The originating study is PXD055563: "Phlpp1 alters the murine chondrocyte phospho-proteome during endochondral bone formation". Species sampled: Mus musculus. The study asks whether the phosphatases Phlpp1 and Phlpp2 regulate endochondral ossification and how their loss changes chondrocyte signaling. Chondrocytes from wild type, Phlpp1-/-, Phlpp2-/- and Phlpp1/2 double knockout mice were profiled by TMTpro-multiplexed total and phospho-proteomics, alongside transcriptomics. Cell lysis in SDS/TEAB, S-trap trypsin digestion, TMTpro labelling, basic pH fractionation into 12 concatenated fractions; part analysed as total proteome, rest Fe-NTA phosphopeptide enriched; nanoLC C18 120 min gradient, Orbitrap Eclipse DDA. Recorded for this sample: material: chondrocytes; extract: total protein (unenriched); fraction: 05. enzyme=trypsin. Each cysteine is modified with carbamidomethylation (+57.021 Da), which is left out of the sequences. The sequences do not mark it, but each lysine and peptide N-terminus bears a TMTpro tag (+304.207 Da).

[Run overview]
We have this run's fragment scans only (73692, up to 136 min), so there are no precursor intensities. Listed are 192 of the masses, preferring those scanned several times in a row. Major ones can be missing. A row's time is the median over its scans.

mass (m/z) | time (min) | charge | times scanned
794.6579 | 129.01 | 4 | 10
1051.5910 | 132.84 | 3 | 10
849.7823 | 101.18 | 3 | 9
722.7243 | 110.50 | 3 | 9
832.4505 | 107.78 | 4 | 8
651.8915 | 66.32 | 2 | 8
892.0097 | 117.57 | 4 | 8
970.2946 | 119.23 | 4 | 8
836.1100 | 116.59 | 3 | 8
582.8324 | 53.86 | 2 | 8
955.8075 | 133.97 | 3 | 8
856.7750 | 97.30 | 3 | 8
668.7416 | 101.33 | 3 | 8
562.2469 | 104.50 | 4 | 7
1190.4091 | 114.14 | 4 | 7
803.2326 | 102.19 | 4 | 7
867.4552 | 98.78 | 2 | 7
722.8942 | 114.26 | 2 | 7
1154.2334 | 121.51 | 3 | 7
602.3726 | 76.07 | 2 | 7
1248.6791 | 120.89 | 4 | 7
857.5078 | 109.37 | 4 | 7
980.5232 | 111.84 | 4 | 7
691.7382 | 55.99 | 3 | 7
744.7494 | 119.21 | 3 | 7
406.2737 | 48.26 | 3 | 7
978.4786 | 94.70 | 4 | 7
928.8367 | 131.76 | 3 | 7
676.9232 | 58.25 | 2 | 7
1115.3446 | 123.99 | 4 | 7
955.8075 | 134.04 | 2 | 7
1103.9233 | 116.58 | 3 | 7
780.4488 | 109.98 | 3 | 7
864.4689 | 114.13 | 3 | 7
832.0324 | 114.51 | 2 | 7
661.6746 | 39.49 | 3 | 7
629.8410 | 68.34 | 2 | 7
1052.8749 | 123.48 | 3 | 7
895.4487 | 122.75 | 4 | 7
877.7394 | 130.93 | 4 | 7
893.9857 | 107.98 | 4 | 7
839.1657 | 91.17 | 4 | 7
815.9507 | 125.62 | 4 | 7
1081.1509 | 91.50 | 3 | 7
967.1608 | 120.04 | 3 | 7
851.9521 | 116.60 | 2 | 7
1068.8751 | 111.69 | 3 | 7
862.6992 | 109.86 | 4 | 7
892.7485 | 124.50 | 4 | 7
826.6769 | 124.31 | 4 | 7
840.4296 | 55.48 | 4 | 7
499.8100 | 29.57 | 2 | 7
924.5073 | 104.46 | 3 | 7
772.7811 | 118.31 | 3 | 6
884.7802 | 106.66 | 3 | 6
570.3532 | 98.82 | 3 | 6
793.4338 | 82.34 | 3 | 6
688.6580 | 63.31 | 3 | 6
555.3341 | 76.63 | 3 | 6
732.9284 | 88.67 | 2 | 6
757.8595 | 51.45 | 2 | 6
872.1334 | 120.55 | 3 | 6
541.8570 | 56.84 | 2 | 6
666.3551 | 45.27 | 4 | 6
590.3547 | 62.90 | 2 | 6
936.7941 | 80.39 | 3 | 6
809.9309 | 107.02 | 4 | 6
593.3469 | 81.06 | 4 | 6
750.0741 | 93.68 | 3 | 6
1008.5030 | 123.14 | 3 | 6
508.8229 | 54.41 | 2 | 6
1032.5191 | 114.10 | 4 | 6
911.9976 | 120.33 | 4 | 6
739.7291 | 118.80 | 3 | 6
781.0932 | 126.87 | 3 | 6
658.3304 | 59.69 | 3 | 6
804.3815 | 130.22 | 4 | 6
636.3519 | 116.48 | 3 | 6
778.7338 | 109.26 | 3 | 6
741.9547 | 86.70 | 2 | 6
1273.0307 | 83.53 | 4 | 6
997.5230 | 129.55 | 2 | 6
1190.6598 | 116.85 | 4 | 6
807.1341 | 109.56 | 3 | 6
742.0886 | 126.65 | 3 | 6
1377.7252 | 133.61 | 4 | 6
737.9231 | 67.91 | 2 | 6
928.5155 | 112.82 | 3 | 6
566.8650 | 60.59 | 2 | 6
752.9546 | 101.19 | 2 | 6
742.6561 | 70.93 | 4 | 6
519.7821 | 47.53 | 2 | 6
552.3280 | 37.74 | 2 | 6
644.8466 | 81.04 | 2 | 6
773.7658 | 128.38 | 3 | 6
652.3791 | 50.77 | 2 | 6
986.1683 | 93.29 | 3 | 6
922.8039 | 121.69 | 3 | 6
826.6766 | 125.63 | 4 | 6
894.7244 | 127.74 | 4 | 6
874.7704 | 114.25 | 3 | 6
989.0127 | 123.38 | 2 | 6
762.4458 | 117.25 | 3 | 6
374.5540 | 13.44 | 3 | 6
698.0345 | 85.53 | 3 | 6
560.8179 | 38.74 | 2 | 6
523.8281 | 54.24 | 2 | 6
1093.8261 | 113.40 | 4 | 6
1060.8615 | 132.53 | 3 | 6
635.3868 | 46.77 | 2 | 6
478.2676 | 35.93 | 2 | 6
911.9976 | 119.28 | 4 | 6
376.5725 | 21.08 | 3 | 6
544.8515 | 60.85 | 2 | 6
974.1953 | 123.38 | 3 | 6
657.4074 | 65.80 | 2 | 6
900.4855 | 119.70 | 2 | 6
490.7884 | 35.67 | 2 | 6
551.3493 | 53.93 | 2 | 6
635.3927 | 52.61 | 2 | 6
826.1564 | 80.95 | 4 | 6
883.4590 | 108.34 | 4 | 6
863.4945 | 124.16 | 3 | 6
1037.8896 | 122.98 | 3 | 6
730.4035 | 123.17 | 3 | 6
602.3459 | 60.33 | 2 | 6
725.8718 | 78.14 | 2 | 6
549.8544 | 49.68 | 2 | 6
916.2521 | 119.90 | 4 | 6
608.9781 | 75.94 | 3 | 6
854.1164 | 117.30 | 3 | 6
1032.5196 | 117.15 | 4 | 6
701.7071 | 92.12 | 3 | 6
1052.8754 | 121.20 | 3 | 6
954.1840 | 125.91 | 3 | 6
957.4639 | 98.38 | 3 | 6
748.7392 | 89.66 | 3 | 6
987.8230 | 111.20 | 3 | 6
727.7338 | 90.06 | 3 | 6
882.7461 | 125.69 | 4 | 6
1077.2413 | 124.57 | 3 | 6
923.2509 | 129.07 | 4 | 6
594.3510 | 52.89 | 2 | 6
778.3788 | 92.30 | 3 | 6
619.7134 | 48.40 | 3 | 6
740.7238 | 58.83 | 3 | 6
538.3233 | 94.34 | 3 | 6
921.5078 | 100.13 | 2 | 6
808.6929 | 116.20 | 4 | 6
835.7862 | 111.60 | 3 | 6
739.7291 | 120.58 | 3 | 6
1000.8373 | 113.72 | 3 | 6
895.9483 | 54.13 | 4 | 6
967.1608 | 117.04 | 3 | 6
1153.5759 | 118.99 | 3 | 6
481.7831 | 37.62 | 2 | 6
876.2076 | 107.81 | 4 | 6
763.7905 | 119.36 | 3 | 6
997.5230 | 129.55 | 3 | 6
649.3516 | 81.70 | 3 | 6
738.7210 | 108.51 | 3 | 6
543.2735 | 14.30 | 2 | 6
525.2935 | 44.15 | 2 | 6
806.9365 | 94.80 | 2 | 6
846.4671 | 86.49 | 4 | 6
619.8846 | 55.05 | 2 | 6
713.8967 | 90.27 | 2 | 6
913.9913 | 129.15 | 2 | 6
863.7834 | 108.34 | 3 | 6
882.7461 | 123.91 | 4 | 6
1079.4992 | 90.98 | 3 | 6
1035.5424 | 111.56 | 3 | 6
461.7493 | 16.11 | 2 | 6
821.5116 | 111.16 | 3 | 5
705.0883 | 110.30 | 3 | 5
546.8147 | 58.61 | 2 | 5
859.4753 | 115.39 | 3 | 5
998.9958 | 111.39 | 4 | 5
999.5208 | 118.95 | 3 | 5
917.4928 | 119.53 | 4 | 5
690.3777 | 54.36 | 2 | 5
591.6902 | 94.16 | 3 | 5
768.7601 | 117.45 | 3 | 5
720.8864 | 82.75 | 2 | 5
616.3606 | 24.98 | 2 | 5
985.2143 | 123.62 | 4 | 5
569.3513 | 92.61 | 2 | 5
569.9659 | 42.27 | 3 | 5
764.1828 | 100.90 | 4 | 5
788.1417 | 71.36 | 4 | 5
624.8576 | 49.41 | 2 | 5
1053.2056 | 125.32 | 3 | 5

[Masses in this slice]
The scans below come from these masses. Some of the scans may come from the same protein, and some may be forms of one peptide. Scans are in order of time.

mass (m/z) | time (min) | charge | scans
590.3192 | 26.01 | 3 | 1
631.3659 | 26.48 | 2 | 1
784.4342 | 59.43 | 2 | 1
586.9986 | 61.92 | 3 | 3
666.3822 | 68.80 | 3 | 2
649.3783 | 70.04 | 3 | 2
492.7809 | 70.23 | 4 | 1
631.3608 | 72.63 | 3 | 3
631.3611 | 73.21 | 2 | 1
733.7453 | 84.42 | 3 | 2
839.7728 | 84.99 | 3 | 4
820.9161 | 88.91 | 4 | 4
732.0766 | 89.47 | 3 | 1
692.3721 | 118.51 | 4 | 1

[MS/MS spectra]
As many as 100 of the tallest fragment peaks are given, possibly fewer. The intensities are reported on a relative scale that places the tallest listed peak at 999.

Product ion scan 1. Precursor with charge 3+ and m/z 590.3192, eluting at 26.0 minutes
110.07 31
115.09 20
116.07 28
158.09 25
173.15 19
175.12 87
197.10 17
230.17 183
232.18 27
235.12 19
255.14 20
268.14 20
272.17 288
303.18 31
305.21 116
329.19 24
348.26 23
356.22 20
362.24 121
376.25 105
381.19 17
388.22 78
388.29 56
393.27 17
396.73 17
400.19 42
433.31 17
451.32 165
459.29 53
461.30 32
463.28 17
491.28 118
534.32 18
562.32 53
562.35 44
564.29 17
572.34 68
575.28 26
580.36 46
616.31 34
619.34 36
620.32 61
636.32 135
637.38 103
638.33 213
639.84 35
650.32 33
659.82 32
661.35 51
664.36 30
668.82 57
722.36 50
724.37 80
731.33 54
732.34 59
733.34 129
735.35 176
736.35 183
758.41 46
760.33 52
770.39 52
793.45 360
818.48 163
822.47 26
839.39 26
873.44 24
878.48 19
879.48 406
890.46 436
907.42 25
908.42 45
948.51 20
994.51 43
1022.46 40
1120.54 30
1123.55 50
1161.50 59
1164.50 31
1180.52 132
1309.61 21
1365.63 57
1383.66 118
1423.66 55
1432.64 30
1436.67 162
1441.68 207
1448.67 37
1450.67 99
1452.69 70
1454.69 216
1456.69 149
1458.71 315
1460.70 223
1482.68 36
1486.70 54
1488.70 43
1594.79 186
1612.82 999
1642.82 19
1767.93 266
Assignments:
mz,ion
305.21,tag ion
362.24,b_1
388.22,b_5²⁺
400.19,AGRN[Deamidated] internal
433.31,y_1-H2O
451.32,y_1
463.28,a_2
491.28,b_2
534.32,a_3
562.32,b_3
562.35,y_2-H2O
580.36,y_2
619.34,b_4
637.38,y_3
639.84,y_10²⁺
659.82,b_11²⁺
758.41,b_5-NH3
822.47,y_5
873.44,b_6-NH3
879.48,y_6
890.46,b_6
994.51,y_7
Putative peptide: GEAGRN[Deamidated]GGQGEK
Estimated confidence: very strong, 99%
Source protein: Collagen, type IX, alpha 3 (Col9a3, A2ACT7)

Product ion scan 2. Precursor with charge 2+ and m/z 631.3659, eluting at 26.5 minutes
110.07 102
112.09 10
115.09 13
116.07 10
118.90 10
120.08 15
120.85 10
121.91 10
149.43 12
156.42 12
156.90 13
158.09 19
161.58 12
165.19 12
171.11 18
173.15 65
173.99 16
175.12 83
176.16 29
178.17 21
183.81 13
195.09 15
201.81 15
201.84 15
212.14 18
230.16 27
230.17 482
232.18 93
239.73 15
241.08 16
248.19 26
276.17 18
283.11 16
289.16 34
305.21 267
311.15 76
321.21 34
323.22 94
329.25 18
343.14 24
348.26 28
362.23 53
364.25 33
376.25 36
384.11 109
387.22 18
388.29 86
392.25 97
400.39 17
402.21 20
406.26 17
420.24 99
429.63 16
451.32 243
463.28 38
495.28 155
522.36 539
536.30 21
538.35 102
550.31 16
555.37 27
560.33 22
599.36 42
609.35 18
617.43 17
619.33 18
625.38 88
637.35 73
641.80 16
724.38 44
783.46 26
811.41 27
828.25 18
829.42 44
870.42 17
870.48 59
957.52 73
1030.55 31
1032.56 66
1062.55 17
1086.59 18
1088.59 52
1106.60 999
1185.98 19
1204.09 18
Assignments:
mz,ion
305.21,tag ion
364.25,a_1
392.25,b_1
451.32,y_1
536.30,b_3
538.35,y_2
609.35,a_4
619.33,b_4-H2O
625.38,y_3
637.35,b_4
724.38,b_5
783.46,y_5
811.41,b_6
870.48,y_6
Putative peptide: SSGTSSK
Estimated confidence: moderate, 75%
Other possibilities: something unlisted [very weak, 25%]
Source protein: AF4/FMR2 family member 4 (Aff4, Q9ESC8), if the peptide is right

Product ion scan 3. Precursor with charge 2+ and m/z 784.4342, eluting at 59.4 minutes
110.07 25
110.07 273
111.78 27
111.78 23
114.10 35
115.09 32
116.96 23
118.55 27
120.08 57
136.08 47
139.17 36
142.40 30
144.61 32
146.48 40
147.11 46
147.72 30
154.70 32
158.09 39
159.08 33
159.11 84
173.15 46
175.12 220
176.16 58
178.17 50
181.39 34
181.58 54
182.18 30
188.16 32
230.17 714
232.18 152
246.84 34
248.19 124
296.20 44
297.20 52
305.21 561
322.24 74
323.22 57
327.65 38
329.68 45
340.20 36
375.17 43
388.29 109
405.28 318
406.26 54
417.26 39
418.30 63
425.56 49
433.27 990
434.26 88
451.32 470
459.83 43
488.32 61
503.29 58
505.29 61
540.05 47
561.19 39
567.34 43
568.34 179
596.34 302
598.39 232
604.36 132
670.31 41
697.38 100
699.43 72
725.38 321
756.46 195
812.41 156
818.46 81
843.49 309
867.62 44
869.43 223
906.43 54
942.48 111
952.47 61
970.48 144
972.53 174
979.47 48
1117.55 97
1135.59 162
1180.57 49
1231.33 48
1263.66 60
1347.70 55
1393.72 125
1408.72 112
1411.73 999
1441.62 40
Assignments:
mz,ion
120.08,Imm-F
136.08,Imm-Y
159.08,GT internal
305.21,tag ion
405.28,a_1
433.27,b_1
451.32,y_1
568.34,a_2
596.34,b_2
598.39,y_2
697.38,a_3
699.43,y_3
725.38,b_3
756.46,y_4
812.41,b_4
843.49,y_5
869.43,b_5
942.48,a_6
952.47,b_6-H2O
970.48,b_6
972.53,y_6
1117.55,b_7
1135.59,y_7
Putative peptide: QYESGTFK
Estimated confidence: very strong, 99%
Source protein: Uridine 5'-monophosphate synthase (Umps, P13439)

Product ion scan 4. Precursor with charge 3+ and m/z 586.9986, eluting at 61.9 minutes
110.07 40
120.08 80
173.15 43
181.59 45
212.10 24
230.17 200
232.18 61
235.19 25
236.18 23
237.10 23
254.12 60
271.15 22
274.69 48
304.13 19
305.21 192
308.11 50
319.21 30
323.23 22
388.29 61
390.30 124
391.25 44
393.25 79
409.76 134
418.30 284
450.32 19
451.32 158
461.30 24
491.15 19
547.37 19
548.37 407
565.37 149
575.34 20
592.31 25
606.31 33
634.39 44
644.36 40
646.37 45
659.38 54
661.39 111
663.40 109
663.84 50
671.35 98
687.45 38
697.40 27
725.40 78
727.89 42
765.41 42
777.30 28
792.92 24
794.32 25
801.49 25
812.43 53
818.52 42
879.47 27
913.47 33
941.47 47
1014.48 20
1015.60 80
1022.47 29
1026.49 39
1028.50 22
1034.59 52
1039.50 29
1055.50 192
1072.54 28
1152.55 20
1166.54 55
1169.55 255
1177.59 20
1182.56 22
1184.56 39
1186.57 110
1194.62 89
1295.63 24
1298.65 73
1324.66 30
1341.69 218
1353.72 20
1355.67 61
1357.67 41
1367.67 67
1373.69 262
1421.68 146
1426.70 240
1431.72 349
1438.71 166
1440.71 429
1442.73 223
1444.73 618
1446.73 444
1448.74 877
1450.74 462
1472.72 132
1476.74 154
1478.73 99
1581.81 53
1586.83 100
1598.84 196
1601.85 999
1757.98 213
Assignments:
mz,ion
120.08,Imm-F
274.69,y_2²⁺
305.21,tag ion
390.30,a_1
409.76,y_4²⁺
418.30,b_1
451.32,y_1
491.15,CSEN internal
548.37,y_2
565.37,b_2
606.31,b_7²⁺
671.35,y_8²⁺
687.45,y_3-NH3
697.40,a_3
725.40,b_3
801.49,y_4-NH3
812.43,b_4
818.52,y_4
913.47,a_5
941.47,b_5
1034.59,y_6
1177.59,y_7-NH3
1194.62,y_7
1324.66,y_8-NH3
1341.69,y_8
Putative peptide: LFCSENRPK
Estimated confidence: very strong, 99%
Source protein: High mobility group protein B2 (Hmgb2, P30681)

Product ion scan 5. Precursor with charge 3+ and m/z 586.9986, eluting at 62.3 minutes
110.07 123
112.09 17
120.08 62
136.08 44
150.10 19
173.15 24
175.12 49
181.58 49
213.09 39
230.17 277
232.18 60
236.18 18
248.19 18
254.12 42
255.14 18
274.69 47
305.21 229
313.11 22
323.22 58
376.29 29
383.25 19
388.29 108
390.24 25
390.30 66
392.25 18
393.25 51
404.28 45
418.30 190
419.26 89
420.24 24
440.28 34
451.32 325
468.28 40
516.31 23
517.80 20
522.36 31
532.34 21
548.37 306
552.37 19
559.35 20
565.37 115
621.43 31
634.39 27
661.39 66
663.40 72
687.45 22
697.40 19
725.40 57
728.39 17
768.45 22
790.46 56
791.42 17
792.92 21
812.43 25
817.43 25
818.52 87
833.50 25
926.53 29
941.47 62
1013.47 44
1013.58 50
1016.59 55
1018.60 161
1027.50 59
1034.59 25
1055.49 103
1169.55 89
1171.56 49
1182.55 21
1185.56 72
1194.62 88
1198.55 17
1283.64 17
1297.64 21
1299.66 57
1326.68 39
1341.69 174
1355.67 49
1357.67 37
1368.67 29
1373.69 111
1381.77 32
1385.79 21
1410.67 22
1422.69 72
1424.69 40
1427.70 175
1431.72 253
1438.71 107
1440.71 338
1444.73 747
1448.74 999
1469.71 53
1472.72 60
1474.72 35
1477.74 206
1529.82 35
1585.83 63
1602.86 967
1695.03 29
The same precursor as scan 4 and at about the same time. Recurring here: that scan's b_5, y_1, y_2, y_2²⁺, y_4, y_6, y_7 and y_8.
Assignments:
mz,ion
112.09,Imm-R-NH3
120.08,Imm-F
274.69,y_2²⁺
305.21,tag ion
390.30,a_1
418.30,b_1
451.32,y_1
517.80,y_6²⁺
548.37,y_2
565.37,b_2
687.45,y_3-NH3
697.40,a_3
725.40,b_3
812.43,b_4
818.52,y_4
941.47,b_5
1034.59,y_6
1194.62,y_7
1341.69,y_8
Putative peptide: LFCSENRPK
Estimated confidence: very strong, 99%
Source protein: High mobility group protein B2 (Hmgb2, P30681)

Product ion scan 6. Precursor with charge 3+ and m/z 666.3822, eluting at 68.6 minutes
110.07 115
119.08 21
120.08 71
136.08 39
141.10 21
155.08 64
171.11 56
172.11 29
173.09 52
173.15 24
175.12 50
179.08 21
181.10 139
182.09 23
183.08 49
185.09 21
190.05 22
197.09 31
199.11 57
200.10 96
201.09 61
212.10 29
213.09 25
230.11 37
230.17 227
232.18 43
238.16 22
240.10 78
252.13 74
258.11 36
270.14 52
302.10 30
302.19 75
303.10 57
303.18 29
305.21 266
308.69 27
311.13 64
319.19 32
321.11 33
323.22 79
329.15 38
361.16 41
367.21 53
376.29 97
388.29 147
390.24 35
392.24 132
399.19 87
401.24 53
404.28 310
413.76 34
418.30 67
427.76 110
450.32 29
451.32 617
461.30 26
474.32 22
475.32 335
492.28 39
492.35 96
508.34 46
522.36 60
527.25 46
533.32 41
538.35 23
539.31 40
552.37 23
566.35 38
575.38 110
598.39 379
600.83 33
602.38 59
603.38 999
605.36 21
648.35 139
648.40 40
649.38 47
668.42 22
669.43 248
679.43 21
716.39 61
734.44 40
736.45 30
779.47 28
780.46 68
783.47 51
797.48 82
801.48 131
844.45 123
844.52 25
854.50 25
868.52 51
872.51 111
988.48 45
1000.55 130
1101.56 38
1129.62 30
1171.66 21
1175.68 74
Assignments:
mz,ion
120.08,Imm-F
155.08,TA-H2O internal
171.11,PT-CO internal
172.11,AQ-CO internal
173.09,TA internal
181.10,PT-H2O internal
183.08,AE-H2O internal
199.11,PT internal
200.10,AQ internal
201.09,AE internal
230.11,EQ-CO internal
240.10,EQ-H2O internal
258.11,EQ internal
305.21,tag ion
311.13,AEQ-H2O internal
329.15,AEQ internal
376.29,a_1
399.19,PTAE internal
404.28,b_1
451.32,y_1
475.32,b_2
527.25,PTAEQ internal
575.38,a_3
598.39,y_2
603.38,b_3
669.43,y_3
779.47,y_4-H2O
780.46,y_4-NH3
783.47,b_5-H2O
797.48,y_4
801.48,b_5
844.52,a_6
854.50,b_6-H2O
868.52,y_5
872.51,b_6
1129.62,b_8
Putative peptide: VAQPTAEQAQAFK
Estimated confidence: very strong, 99%
Source protein: Serine/threonine-protein kinase A-Raf (Araf, P04627)

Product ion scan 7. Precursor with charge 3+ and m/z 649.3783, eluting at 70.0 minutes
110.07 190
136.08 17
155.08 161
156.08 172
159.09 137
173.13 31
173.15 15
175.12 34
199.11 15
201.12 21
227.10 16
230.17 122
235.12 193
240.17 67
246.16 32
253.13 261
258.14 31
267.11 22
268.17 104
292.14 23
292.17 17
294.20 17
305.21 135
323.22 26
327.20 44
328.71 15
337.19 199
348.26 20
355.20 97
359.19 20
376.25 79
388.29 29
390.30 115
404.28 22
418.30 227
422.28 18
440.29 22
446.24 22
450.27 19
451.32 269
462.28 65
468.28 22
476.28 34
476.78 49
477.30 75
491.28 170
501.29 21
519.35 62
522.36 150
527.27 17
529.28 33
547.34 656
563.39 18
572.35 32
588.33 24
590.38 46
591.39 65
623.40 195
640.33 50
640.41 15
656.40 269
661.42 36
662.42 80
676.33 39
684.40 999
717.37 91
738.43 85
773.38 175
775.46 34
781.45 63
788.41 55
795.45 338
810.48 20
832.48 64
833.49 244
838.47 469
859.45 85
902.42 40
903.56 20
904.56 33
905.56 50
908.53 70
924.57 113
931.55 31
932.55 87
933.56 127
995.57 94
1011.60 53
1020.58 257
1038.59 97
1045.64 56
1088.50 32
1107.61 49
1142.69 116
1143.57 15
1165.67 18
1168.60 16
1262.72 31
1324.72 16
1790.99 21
Assignments:
mz,ion
110.07,Imm-H
155.08,PG internal
173.13,LS-CO internal
201.12,LS internal
235.12,HP internal
258.14,GLS internal
267.11,EH internal
268.17,PGL internal
292.14,HPG internal
305.21,tag ion
355.20,PGLS internal
390.30,a_1
418.30,b_1
451.32,y_1
468.28,PGLSI internal
476.28,b_6²⁺
519.35,a_2
522.36,y_2
547.34,b_2
623.40,y_3
656.40,a_3
684.40,b_3
738.43,y_4
781.45,b_4
795.45,y_5
810.48,a_5
838.47,b_5
908.53,y_6
995.57,y_7
1020.58,b_7-H2O
1038.59,b_7
1165.67,y_9
1262.72,y_10
Putative peptide: IEHPGLSIGDTAK
Estimated confidence: very strong, 99%
Source protein: High mobility group protein B2 (Hmgb2, P30681)

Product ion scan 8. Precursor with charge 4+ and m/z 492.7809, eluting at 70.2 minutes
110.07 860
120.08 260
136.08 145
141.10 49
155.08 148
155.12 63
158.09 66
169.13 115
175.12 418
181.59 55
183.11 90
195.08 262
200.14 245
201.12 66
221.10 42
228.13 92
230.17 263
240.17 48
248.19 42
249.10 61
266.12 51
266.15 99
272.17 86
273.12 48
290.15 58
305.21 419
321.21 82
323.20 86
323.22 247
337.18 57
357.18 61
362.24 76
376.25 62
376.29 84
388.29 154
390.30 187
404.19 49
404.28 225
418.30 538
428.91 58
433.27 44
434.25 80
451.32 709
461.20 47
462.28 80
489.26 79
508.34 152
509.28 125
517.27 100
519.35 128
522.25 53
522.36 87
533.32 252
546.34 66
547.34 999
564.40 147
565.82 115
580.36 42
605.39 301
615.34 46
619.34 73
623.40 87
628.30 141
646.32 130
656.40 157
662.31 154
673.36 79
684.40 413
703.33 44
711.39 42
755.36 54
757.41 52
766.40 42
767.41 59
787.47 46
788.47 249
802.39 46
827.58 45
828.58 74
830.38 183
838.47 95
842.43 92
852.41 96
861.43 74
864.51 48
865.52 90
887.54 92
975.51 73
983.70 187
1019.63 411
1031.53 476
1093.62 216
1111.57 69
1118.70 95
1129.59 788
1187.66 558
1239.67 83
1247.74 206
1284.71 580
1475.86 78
Relative to scan 7, this peptide measures about 21.98 Da heavier. Recurring here: that scan's b_1, b_2, b_3, b_5, y_1, y_2 and y_3. Moved by the same mass: scan 7's y_9 to 1187.66, y_10 to 1284.71.
Assignments:
mz,ion
110.07,Imm-H
305.21,tag ion
390.30,a_1
418.30,b_1
451.32,y_1
509.28,y_7²⁺
519.35,a_2
522.36,y_2
547.34,b_2
565.82,y_8²⁺
605.39,y_3-H2O
623.40,y_3
656.40,a_3
673.36,b_10²⁺
684.40,b_3
711.39,y_11²⁺
838.47,b_5
1187.66,y_9
1284.71,y_10
Putative peptide: IEHPGLSIGDTAK with a sodium ion in place of a proton (+21.982 Da) (unlocalised)
Estimated confidence: strong, 90%
Source protein: High mobility group protein B2 (Hmgb2, P30681)

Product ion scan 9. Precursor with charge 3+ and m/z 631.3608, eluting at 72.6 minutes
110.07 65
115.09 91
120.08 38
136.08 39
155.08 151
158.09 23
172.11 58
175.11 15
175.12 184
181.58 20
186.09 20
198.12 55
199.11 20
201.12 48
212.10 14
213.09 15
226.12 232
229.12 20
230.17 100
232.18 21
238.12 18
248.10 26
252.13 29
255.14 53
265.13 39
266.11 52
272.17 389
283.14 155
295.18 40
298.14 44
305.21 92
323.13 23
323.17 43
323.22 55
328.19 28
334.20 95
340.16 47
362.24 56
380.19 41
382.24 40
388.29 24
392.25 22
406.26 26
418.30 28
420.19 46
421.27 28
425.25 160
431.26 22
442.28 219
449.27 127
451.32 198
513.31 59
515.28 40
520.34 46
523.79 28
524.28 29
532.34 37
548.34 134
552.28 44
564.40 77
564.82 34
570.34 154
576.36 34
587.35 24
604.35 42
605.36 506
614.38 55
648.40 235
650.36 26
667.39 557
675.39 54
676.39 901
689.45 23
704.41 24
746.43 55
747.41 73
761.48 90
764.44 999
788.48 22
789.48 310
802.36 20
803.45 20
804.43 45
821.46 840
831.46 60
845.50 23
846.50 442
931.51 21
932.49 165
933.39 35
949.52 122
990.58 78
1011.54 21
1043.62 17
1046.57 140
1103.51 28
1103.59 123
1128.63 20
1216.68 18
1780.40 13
Assignments:
mz,ion
155.08,GP internal
158.09,y_1-NH3
175.12,y_1
186.09,QG internal
198.12,PQ-CO internal
226.12,PQ internal
252.13,GPP internal
283.14,GPQ internal
305.21,tag ion
323.17,PPGA internal
328.19,y_3-NH3
334.20,y_7²⁺
340.16,GPQG internal
362.24,b_1
380.19,PQGP internal
421.27,a_2
425.25,y_4-NH3
431.26,b_2-H2O
442.28,y_4
449.27,b_2
513.31,y_5
515.28,y_11-NH3²⁺
520.34,a_3
523.79,y_11²⁺
548.34,b_3
570.34,y_6
587.35,b_4-H2O
605.36,b_4
648.40,a_5
650.36,y_7-NH3
667.39,y_7
676.39,b_5
747.41,y_8-NH3
761.48,a_6
764.44,y_8
789.48,b_6
804.43,y_9-NH3
821.46,y_9
846.50,b_7
932.49,y_10-NH3
949.52,y_10
1046.57,y_11
1103.59,y_12
1128.63,b_10
1216.68,y_13
Putative peptide: GSVGALGPQGPPGAPGIR
Estimated confidence: very strong, 99%
Source protein: Collagen, type IX, alpha 3 (Col9a3, A2ACT7)

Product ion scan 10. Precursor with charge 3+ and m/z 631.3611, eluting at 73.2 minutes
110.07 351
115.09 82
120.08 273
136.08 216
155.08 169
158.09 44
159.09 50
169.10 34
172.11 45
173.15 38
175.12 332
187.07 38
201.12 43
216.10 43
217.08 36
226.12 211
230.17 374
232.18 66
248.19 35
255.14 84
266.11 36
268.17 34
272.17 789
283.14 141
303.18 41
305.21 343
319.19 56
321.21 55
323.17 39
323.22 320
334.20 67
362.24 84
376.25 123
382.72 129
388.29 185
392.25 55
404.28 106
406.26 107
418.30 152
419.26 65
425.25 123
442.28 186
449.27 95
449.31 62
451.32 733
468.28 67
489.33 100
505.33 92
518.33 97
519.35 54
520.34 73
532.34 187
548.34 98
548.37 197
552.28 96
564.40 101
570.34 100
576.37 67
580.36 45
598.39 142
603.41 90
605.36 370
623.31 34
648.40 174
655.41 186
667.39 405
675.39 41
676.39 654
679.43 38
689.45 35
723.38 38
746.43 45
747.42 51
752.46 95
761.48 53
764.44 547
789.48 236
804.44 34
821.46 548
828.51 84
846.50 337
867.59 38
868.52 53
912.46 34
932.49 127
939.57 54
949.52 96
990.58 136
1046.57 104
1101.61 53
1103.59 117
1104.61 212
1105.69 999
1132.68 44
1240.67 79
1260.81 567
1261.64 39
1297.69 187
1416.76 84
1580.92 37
Same precursor as scan 9. Shared peaks include that scan's y_6, y_7, y_7²⁺, y_8, y_9, y_10, y_11 and y_12.
Assignments:
mz,ion
158.09,y_1-NH3
175.12,y_1
226.12,PGA internal
268.17,LGP internal
283.14,GPQ internal
305.21,tag ion
323.17,PPGA internal
334.20,y_7²⁺
362.24,b_1
382.72,y_8²⁺
425.25,y_4-NH3
442.28,y_4
449.27,b_2
520.34,a_3
548.34,b_3
570.34,y_6
605.36,b_4
648.40,a_5
667.39,y_7
676.39,b_5
747.42,y_8-NH3
761.48,a_6
764.44,y_8
789.48,b_6
804.44,y_9-NH3
821.46,y_9
846.50,b_7
932.49,y_10-NH3
949.52,y_10
1046.57,y_11
1103.59,y_12
Putative peptide: GSVGALGPQGPPGAPGIR
Estimated confidence: very strong, 99%
Source protein: Collagen, type IX, alpha 3 (Col9a3, A2ACT7)

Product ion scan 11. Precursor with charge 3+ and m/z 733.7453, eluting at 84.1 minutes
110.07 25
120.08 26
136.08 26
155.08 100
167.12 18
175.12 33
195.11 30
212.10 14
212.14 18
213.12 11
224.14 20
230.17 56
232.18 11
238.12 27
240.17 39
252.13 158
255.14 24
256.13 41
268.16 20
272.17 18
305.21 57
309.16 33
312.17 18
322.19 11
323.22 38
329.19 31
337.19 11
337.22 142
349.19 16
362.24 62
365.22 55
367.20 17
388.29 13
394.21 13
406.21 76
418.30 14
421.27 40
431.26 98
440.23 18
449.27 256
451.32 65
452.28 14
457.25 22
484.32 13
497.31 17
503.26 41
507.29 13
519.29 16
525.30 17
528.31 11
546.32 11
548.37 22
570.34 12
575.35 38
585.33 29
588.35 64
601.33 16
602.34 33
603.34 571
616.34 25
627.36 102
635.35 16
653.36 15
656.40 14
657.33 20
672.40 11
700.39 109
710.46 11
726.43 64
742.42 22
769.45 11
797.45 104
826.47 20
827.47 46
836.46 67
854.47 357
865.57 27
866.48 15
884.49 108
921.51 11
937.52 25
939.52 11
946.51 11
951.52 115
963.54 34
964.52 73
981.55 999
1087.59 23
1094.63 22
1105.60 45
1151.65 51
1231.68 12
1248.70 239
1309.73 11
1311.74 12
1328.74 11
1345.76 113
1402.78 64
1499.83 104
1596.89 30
Assignments:
mz,ion
155.08,PG internal
167.12,PP-CO internal
175.12,y_1
195.11,PP internal
238.12,PGT-H2O internal
252.13,PGP internal
255.14,y_2-NH3
256.13,PGT internal
272.17,y_2
305.21,tag ion
309.16,GPPG internal
312.17,y_3-NH3
329.19,y_3
349.19,PGPP internal
362.24,b_1
365.22,PPGI internal
406.21,PGPPG internal
421.27,a_2
431.26,b_2-H2O
440.23,y_4-NH3
449.27,b_2
457.25,y_4
503.26,PGPPGP internal
519.29,PGPPGI internal
525.30,PGTVGL internal
528.31,b_3-H2O
546.32,b_3
570.34,y_5
575.35,a_4
585.33,b_4-H2O
603.34,b_4
616.34,y_13-NH3²⁺
627.36,y_6
672.40,a_5
700.39,b_5
726.43,y_7
769.45,a_6
797.45,b_6
826.47,a_7
827.47,y_8
836.46,b_7-H2O
854.47,b_7
866.48,y_9-H2O
884.49,y_9
951.52,b_8
963.54,y_10-H2O
964.52,y_10-NH3
981.55,y_10
1087.59,b_10-H2O
1094.63,y_11
1105.60,b_10
1151.65,y_12
1231.68,y_13-NH3
1248.70,y_13
1328.74,y_14-NH3
1345.76,y_14
1402.78,y_15
1499.83,y_16
1596.89,y_17
Putative peptide: GSPGPPGPPGIPGTVGLQGPR
Estimated confidence: very strong, 99%
Source protein: Collagen, type IX, alpha 3 (Col9a3, A2ACT7)

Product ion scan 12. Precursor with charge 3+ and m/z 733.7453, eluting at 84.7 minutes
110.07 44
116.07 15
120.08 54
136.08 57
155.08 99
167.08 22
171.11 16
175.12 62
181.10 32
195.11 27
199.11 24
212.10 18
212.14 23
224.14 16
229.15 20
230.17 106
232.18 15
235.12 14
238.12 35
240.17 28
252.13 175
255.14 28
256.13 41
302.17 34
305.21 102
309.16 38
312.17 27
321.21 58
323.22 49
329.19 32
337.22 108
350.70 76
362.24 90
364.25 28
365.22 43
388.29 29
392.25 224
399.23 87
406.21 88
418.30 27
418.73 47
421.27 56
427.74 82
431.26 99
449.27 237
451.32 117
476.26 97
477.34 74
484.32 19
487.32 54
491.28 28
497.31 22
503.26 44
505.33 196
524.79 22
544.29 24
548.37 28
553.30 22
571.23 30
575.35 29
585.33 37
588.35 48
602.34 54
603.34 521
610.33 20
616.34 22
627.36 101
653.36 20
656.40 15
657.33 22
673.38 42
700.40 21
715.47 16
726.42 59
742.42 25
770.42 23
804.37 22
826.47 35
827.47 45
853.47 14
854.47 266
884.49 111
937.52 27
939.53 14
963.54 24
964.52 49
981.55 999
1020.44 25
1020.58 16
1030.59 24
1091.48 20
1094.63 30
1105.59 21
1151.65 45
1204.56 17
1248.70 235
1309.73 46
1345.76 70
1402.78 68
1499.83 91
The same precursor as scan 11. Shared peaks include that scan's y_9, y_10, y_11, y_12, y_13, y_14, y_15 and y_16.
Assignments:
mz,ion
155.08,PG internal
171.11,GI internal
175.12,y_1
195.11,PP internal
238.12,PGT-H2O internal
252.13,PGP internal
255.14,y_2-NH3
256.13,PGT internal
305.21,tag ion
309.16,GPPG internal
312.17,y_3-NH3
329.19,y_3
362.24,b_1
365.22,PPGI internal
406.21,PGPPG internal
421.27,a_2
431.26,b_2-H2O
449.27,b_2
491.28,y_10²⁺
503.26,PGPPGP internal
553.30,y_5-NH3
575.35,a_4
585.33,b_4-H2O
603.34,b_4
610.33,y_6-NH3
616.34,y_13-NH3²⁺
627.36,y_6
673.38,y_14²⁺
700.40,b_5
726.42,y_7
826.47,a_7
827.47,y_8
854.47,b_7
884.49,y_9
963.54,y_10-H2O
964.52,y_10-NH3
981.55,y_10
1094.63,y_11
1105.59,b_10
1151.65,y_12
1248.70,y_13
1345.76,y_14
1402.78,y_15
1499.83,y_16
Putative peptide: GSPGPPGPPGIPGTVGLQGPR
Estimated confidence: very strong, 99%
Source protein: Collagen, type IX, alpha 3 (Col9a3, A2ACT7)

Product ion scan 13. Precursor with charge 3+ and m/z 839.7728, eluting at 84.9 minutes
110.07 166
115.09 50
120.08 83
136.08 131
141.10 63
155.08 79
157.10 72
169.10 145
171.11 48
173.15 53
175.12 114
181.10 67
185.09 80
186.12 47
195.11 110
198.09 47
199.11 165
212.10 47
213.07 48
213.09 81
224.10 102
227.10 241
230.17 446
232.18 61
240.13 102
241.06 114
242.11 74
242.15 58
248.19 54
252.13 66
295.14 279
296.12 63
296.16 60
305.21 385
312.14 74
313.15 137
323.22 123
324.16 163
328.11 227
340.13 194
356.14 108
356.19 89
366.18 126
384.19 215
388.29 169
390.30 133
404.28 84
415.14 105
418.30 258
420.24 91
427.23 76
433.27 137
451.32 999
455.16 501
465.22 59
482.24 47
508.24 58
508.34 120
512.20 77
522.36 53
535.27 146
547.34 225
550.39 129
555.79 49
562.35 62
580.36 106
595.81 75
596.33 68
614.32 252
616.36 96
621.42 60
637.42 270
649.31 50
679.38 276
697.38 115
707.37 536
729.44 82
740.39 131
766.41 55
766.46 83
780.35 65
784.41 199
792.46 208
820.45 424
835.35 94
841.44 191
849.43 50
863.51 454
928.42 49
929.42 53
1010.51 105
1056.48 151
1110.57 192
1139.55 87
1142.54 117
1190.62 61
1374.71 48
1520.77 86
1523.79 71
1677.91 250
Assignments:
mz,ion
305.21,tag ion
324.16,PPE internal
328.11,PDD internal
390.30,a_1
415.14,SPDD internal
418.30,b_1
451.32,y_1
508.24,PPEPS internal
512.20,PSPDD internal
547.34,b_2
550.39,y_2
595.81,y_8²⁺
637.42,y_3
679.38,a_3
707.37,b_3
766.46,y_4
792.46,a_4
820.45,b_4
849.43,y_13²⁺
863.51,y_5
1190.62,y_8
1374.71,y_10
Putative peptide: LECLPPEPSPDDPESVK
Estimated confidence: very strong, 99%
Source protein: FAS-associated factor 2 (Faf2, Q3TDN2)

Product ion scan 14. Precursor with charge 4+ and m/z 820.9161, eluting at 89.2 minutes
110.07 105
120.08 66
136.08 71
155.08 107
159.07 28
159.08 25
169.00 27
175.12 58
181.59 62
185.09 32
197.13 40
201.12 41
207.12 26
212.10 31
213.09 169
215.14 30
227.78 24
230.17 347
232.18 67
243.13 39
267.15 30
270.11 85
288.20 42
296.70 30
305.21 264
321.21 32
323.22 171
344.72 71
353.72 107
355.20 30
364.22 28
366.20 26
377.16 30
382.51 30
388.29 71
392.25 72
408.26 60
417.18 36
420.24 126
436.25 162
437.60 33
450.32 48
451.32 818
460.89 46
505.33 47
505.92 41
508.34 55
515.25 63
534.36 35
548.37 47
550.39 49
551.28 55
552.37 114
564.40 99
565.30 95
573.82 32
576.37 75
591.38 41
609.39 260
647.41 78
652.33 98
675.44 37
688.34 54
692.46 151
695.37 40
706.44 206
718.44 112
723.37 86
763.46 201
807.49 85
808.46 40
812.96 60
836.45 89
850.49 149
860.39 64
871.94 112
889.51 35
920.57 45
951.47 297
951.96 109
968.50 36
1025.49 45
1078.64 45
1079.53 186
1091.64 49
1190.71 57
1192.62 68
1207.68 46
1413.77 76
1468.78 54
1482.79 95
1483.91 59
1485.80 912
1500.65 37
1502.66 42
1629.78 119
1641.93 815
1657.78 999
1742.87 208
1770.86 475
Assignments: no ion series assigned
Putative peptide: unknown

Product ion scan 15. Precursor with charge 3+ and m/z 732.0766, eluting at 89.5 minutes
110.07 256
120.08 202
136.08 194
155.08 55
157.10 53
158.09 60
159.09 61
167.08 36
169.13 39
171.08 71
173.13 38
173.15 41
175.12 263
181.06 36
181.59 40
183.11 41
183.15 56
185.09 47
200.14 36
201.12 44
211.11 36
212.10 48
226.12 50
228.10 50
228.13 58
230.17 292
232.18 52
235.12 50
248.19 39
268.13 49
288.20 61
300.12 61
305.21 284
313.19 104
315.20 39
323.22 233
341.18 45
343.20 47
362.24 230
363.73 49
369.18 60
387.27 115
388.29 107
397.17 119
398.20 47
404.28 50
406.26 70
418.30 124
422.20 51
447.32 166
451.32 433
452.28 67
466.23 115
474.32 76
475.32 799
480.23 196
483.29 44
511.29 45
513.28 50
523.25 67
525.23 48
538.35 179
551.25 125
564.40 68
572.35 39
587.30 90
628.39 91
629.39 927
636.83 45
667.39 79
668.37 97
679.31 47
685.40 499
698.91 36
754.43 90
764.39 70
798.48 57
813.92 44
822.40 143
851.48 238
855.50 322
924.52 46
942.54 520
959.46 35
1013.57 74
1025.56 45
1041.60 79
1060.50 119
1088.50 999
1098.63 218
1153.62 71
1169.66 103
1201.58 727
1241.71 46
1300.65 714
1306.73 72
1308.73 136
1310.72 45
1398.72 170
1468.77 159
Assignments:
mz,ion
158.09,y_1-NH3
175.12,y_1
228.10,P[Oxidation]GG internal
228.13,AGV internal
268.13,GPP[Oxidation] internal
288.20,y_2
300.12,P[Oxidation]GE internal
305.21,tag ion
341.18,GLP[Oxidation]G internal
343.20,y_7²⁺
362.24,b_1
397.17,PP[Oxidation]GE internal
398.20,P[Oxidation]GGIG internal
422.20,PGPP[Oxidation]G internal
447.32,a_2
475.32,b_2
511.29,P[Oxidation]GGIGL internal
525.23,PP[Oxidation]GEAG internal
551.25,PGPP[Oxidation]GE internal
572.35,y_6
629.39,b_4
668.37,y_7-NH3
685.40,y_7
798.48,y_8
855.50,y_9
924.52,y_10-H2O
942.54,y_10
1025.56,b_8
1041.60,y_11
1098.63,y_12
1153.62,b_10
1169.66,y_13
1468.77,y_16
Putative peptide: GLPGPP[Oxidation]GEAGVSGLP[Oxidation]GGIGLR
Estimated confidence: moderate, 70%
Other possibilities: something unlisted [very weak, 30%]
Source protein: Collagen, type IX, alpha 3 (Col9a3, A2ACT7), if the peptide is right

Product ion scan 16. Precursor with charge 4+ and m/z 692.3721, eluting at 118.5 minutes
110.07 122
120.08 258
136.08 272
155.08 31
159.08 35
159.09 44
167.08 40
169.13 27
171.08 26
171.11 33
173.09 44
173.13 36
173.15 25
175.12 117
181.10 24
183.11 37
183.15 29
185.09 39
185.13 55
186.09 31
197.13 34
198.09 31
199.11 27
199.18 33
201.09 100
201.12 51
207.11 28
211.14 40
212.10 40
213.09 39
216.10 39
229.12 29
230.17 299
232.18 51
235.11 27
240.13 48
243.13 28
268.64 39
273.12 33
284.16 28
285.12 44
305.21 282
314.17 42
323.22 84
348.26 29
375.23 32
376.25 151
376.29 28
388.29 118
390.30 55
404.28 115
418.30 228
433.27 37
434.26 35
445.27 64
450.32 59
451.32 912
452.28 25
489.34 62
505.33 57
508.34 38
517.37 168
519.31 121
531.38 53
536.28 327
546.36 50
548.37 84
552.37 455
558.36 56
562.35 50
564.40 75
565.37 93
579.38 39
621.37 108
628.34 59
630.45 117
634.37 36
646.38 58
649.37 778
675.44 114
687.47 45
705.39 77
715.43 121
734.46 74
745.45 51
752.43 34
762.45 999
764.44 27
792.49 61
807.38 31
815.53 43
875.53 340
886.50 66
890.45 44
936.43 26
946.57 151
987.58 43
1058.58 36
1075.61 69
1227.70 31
Assignments:
mz,ion
136.08,Imm-Y
155.08,AT-H2O internal
159.08,SA internal
173.09,AT internal
173.13,SL-CO internal
183.11,SL-H2O internal
185.13,IA internal
198.09,SAG-H2O internal
201.09,AE internal
201.12,SL internal
216.10,SAG internal
273.12,TGN internal
305.21,tag ion
314.17,IAE internal
348.26,a_1
376.25,b_1
451.32,y_1
536.28,b_2
552.37,y_2
621.37,a_3
649.37,b_3
715.43,y_3
734.46,a_4
762.45,b_4
875.53,b_5
886.50,y_5
946.57,b_6
1058.58,y_7
1075.61,b_7
Putative peptide: ACLLIAEMSSAGSLATGNYTK
Estimated confidence: very strong, 99%
Source protein: Uridine 5'-monophosphate synthase (Umps, P13439)

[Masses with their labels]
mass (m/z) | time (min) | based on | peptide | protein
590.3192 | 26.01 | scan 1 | GEAGRN[Deamidated]GGQGEK | Col9a3
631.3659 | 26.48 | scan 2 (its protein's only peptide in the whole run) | SSGTSSK (uncertain) | Aff4, if the peptide is right (rests on one peptide)
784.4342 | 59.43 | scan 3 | QYESGTFK | Umps
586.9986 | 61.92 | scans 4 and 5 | LFCSENRPK | Hmgb2
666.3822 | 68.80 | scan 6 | VAQPTAEQAQAFK | Araf
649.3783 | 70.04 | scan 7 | IEHPGLSIGDTAK | Hmgb2
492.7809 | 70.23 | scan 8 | IEHPGLSIGDTAK, carrying a sodium ion in place of a proton (+21.982 Da) at an undetermined site | Hmgb2
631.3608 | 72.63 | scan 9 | GSVGALGPQGPPGAPGIR | Col9a3
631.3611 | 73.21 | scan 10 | GSVGALGPQGPPGAPGIR | Col9a3
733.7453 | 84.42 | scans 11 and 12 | GSPGPPGPPGIPGTVGLQGPR | Col9a3
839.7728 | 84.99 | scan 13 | LECLPPEPSPDDPESVK | Faf2
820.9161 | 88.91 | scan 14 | unknown | -
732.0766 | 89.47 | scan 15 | GLPGPP[Oxidation]GEAGVSGLP[Oxidation]GGIGLR (uncertain) | Col9a3, if the peptide is right
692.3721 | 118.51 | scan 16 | ACLLIAEMSSAGSLATGNYTK | Umps

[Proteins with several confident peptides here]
- Scans 1, 9, 10, 11 and 12: 3 peptides of Collagen, type IX, alpha 3 (Col9a3, A2ACT7). These scans cover residues 207-227, 315-326 and 381-398 of its 680 residues. Scan 15 may belong here too.
- Scans 3 and 16: 2 peptides of Uridine 5'-monophosphate synthase (Umps, P13439). These scans cover residues 325-332 and 364-384 of its 481 residues.
- Scans 4, 5, 7 and 8: 2 peptides of High mobility group protein B2 (Hmgb2, P30681). These scans cover residues 104-112 and 115-127 of its 210 residues.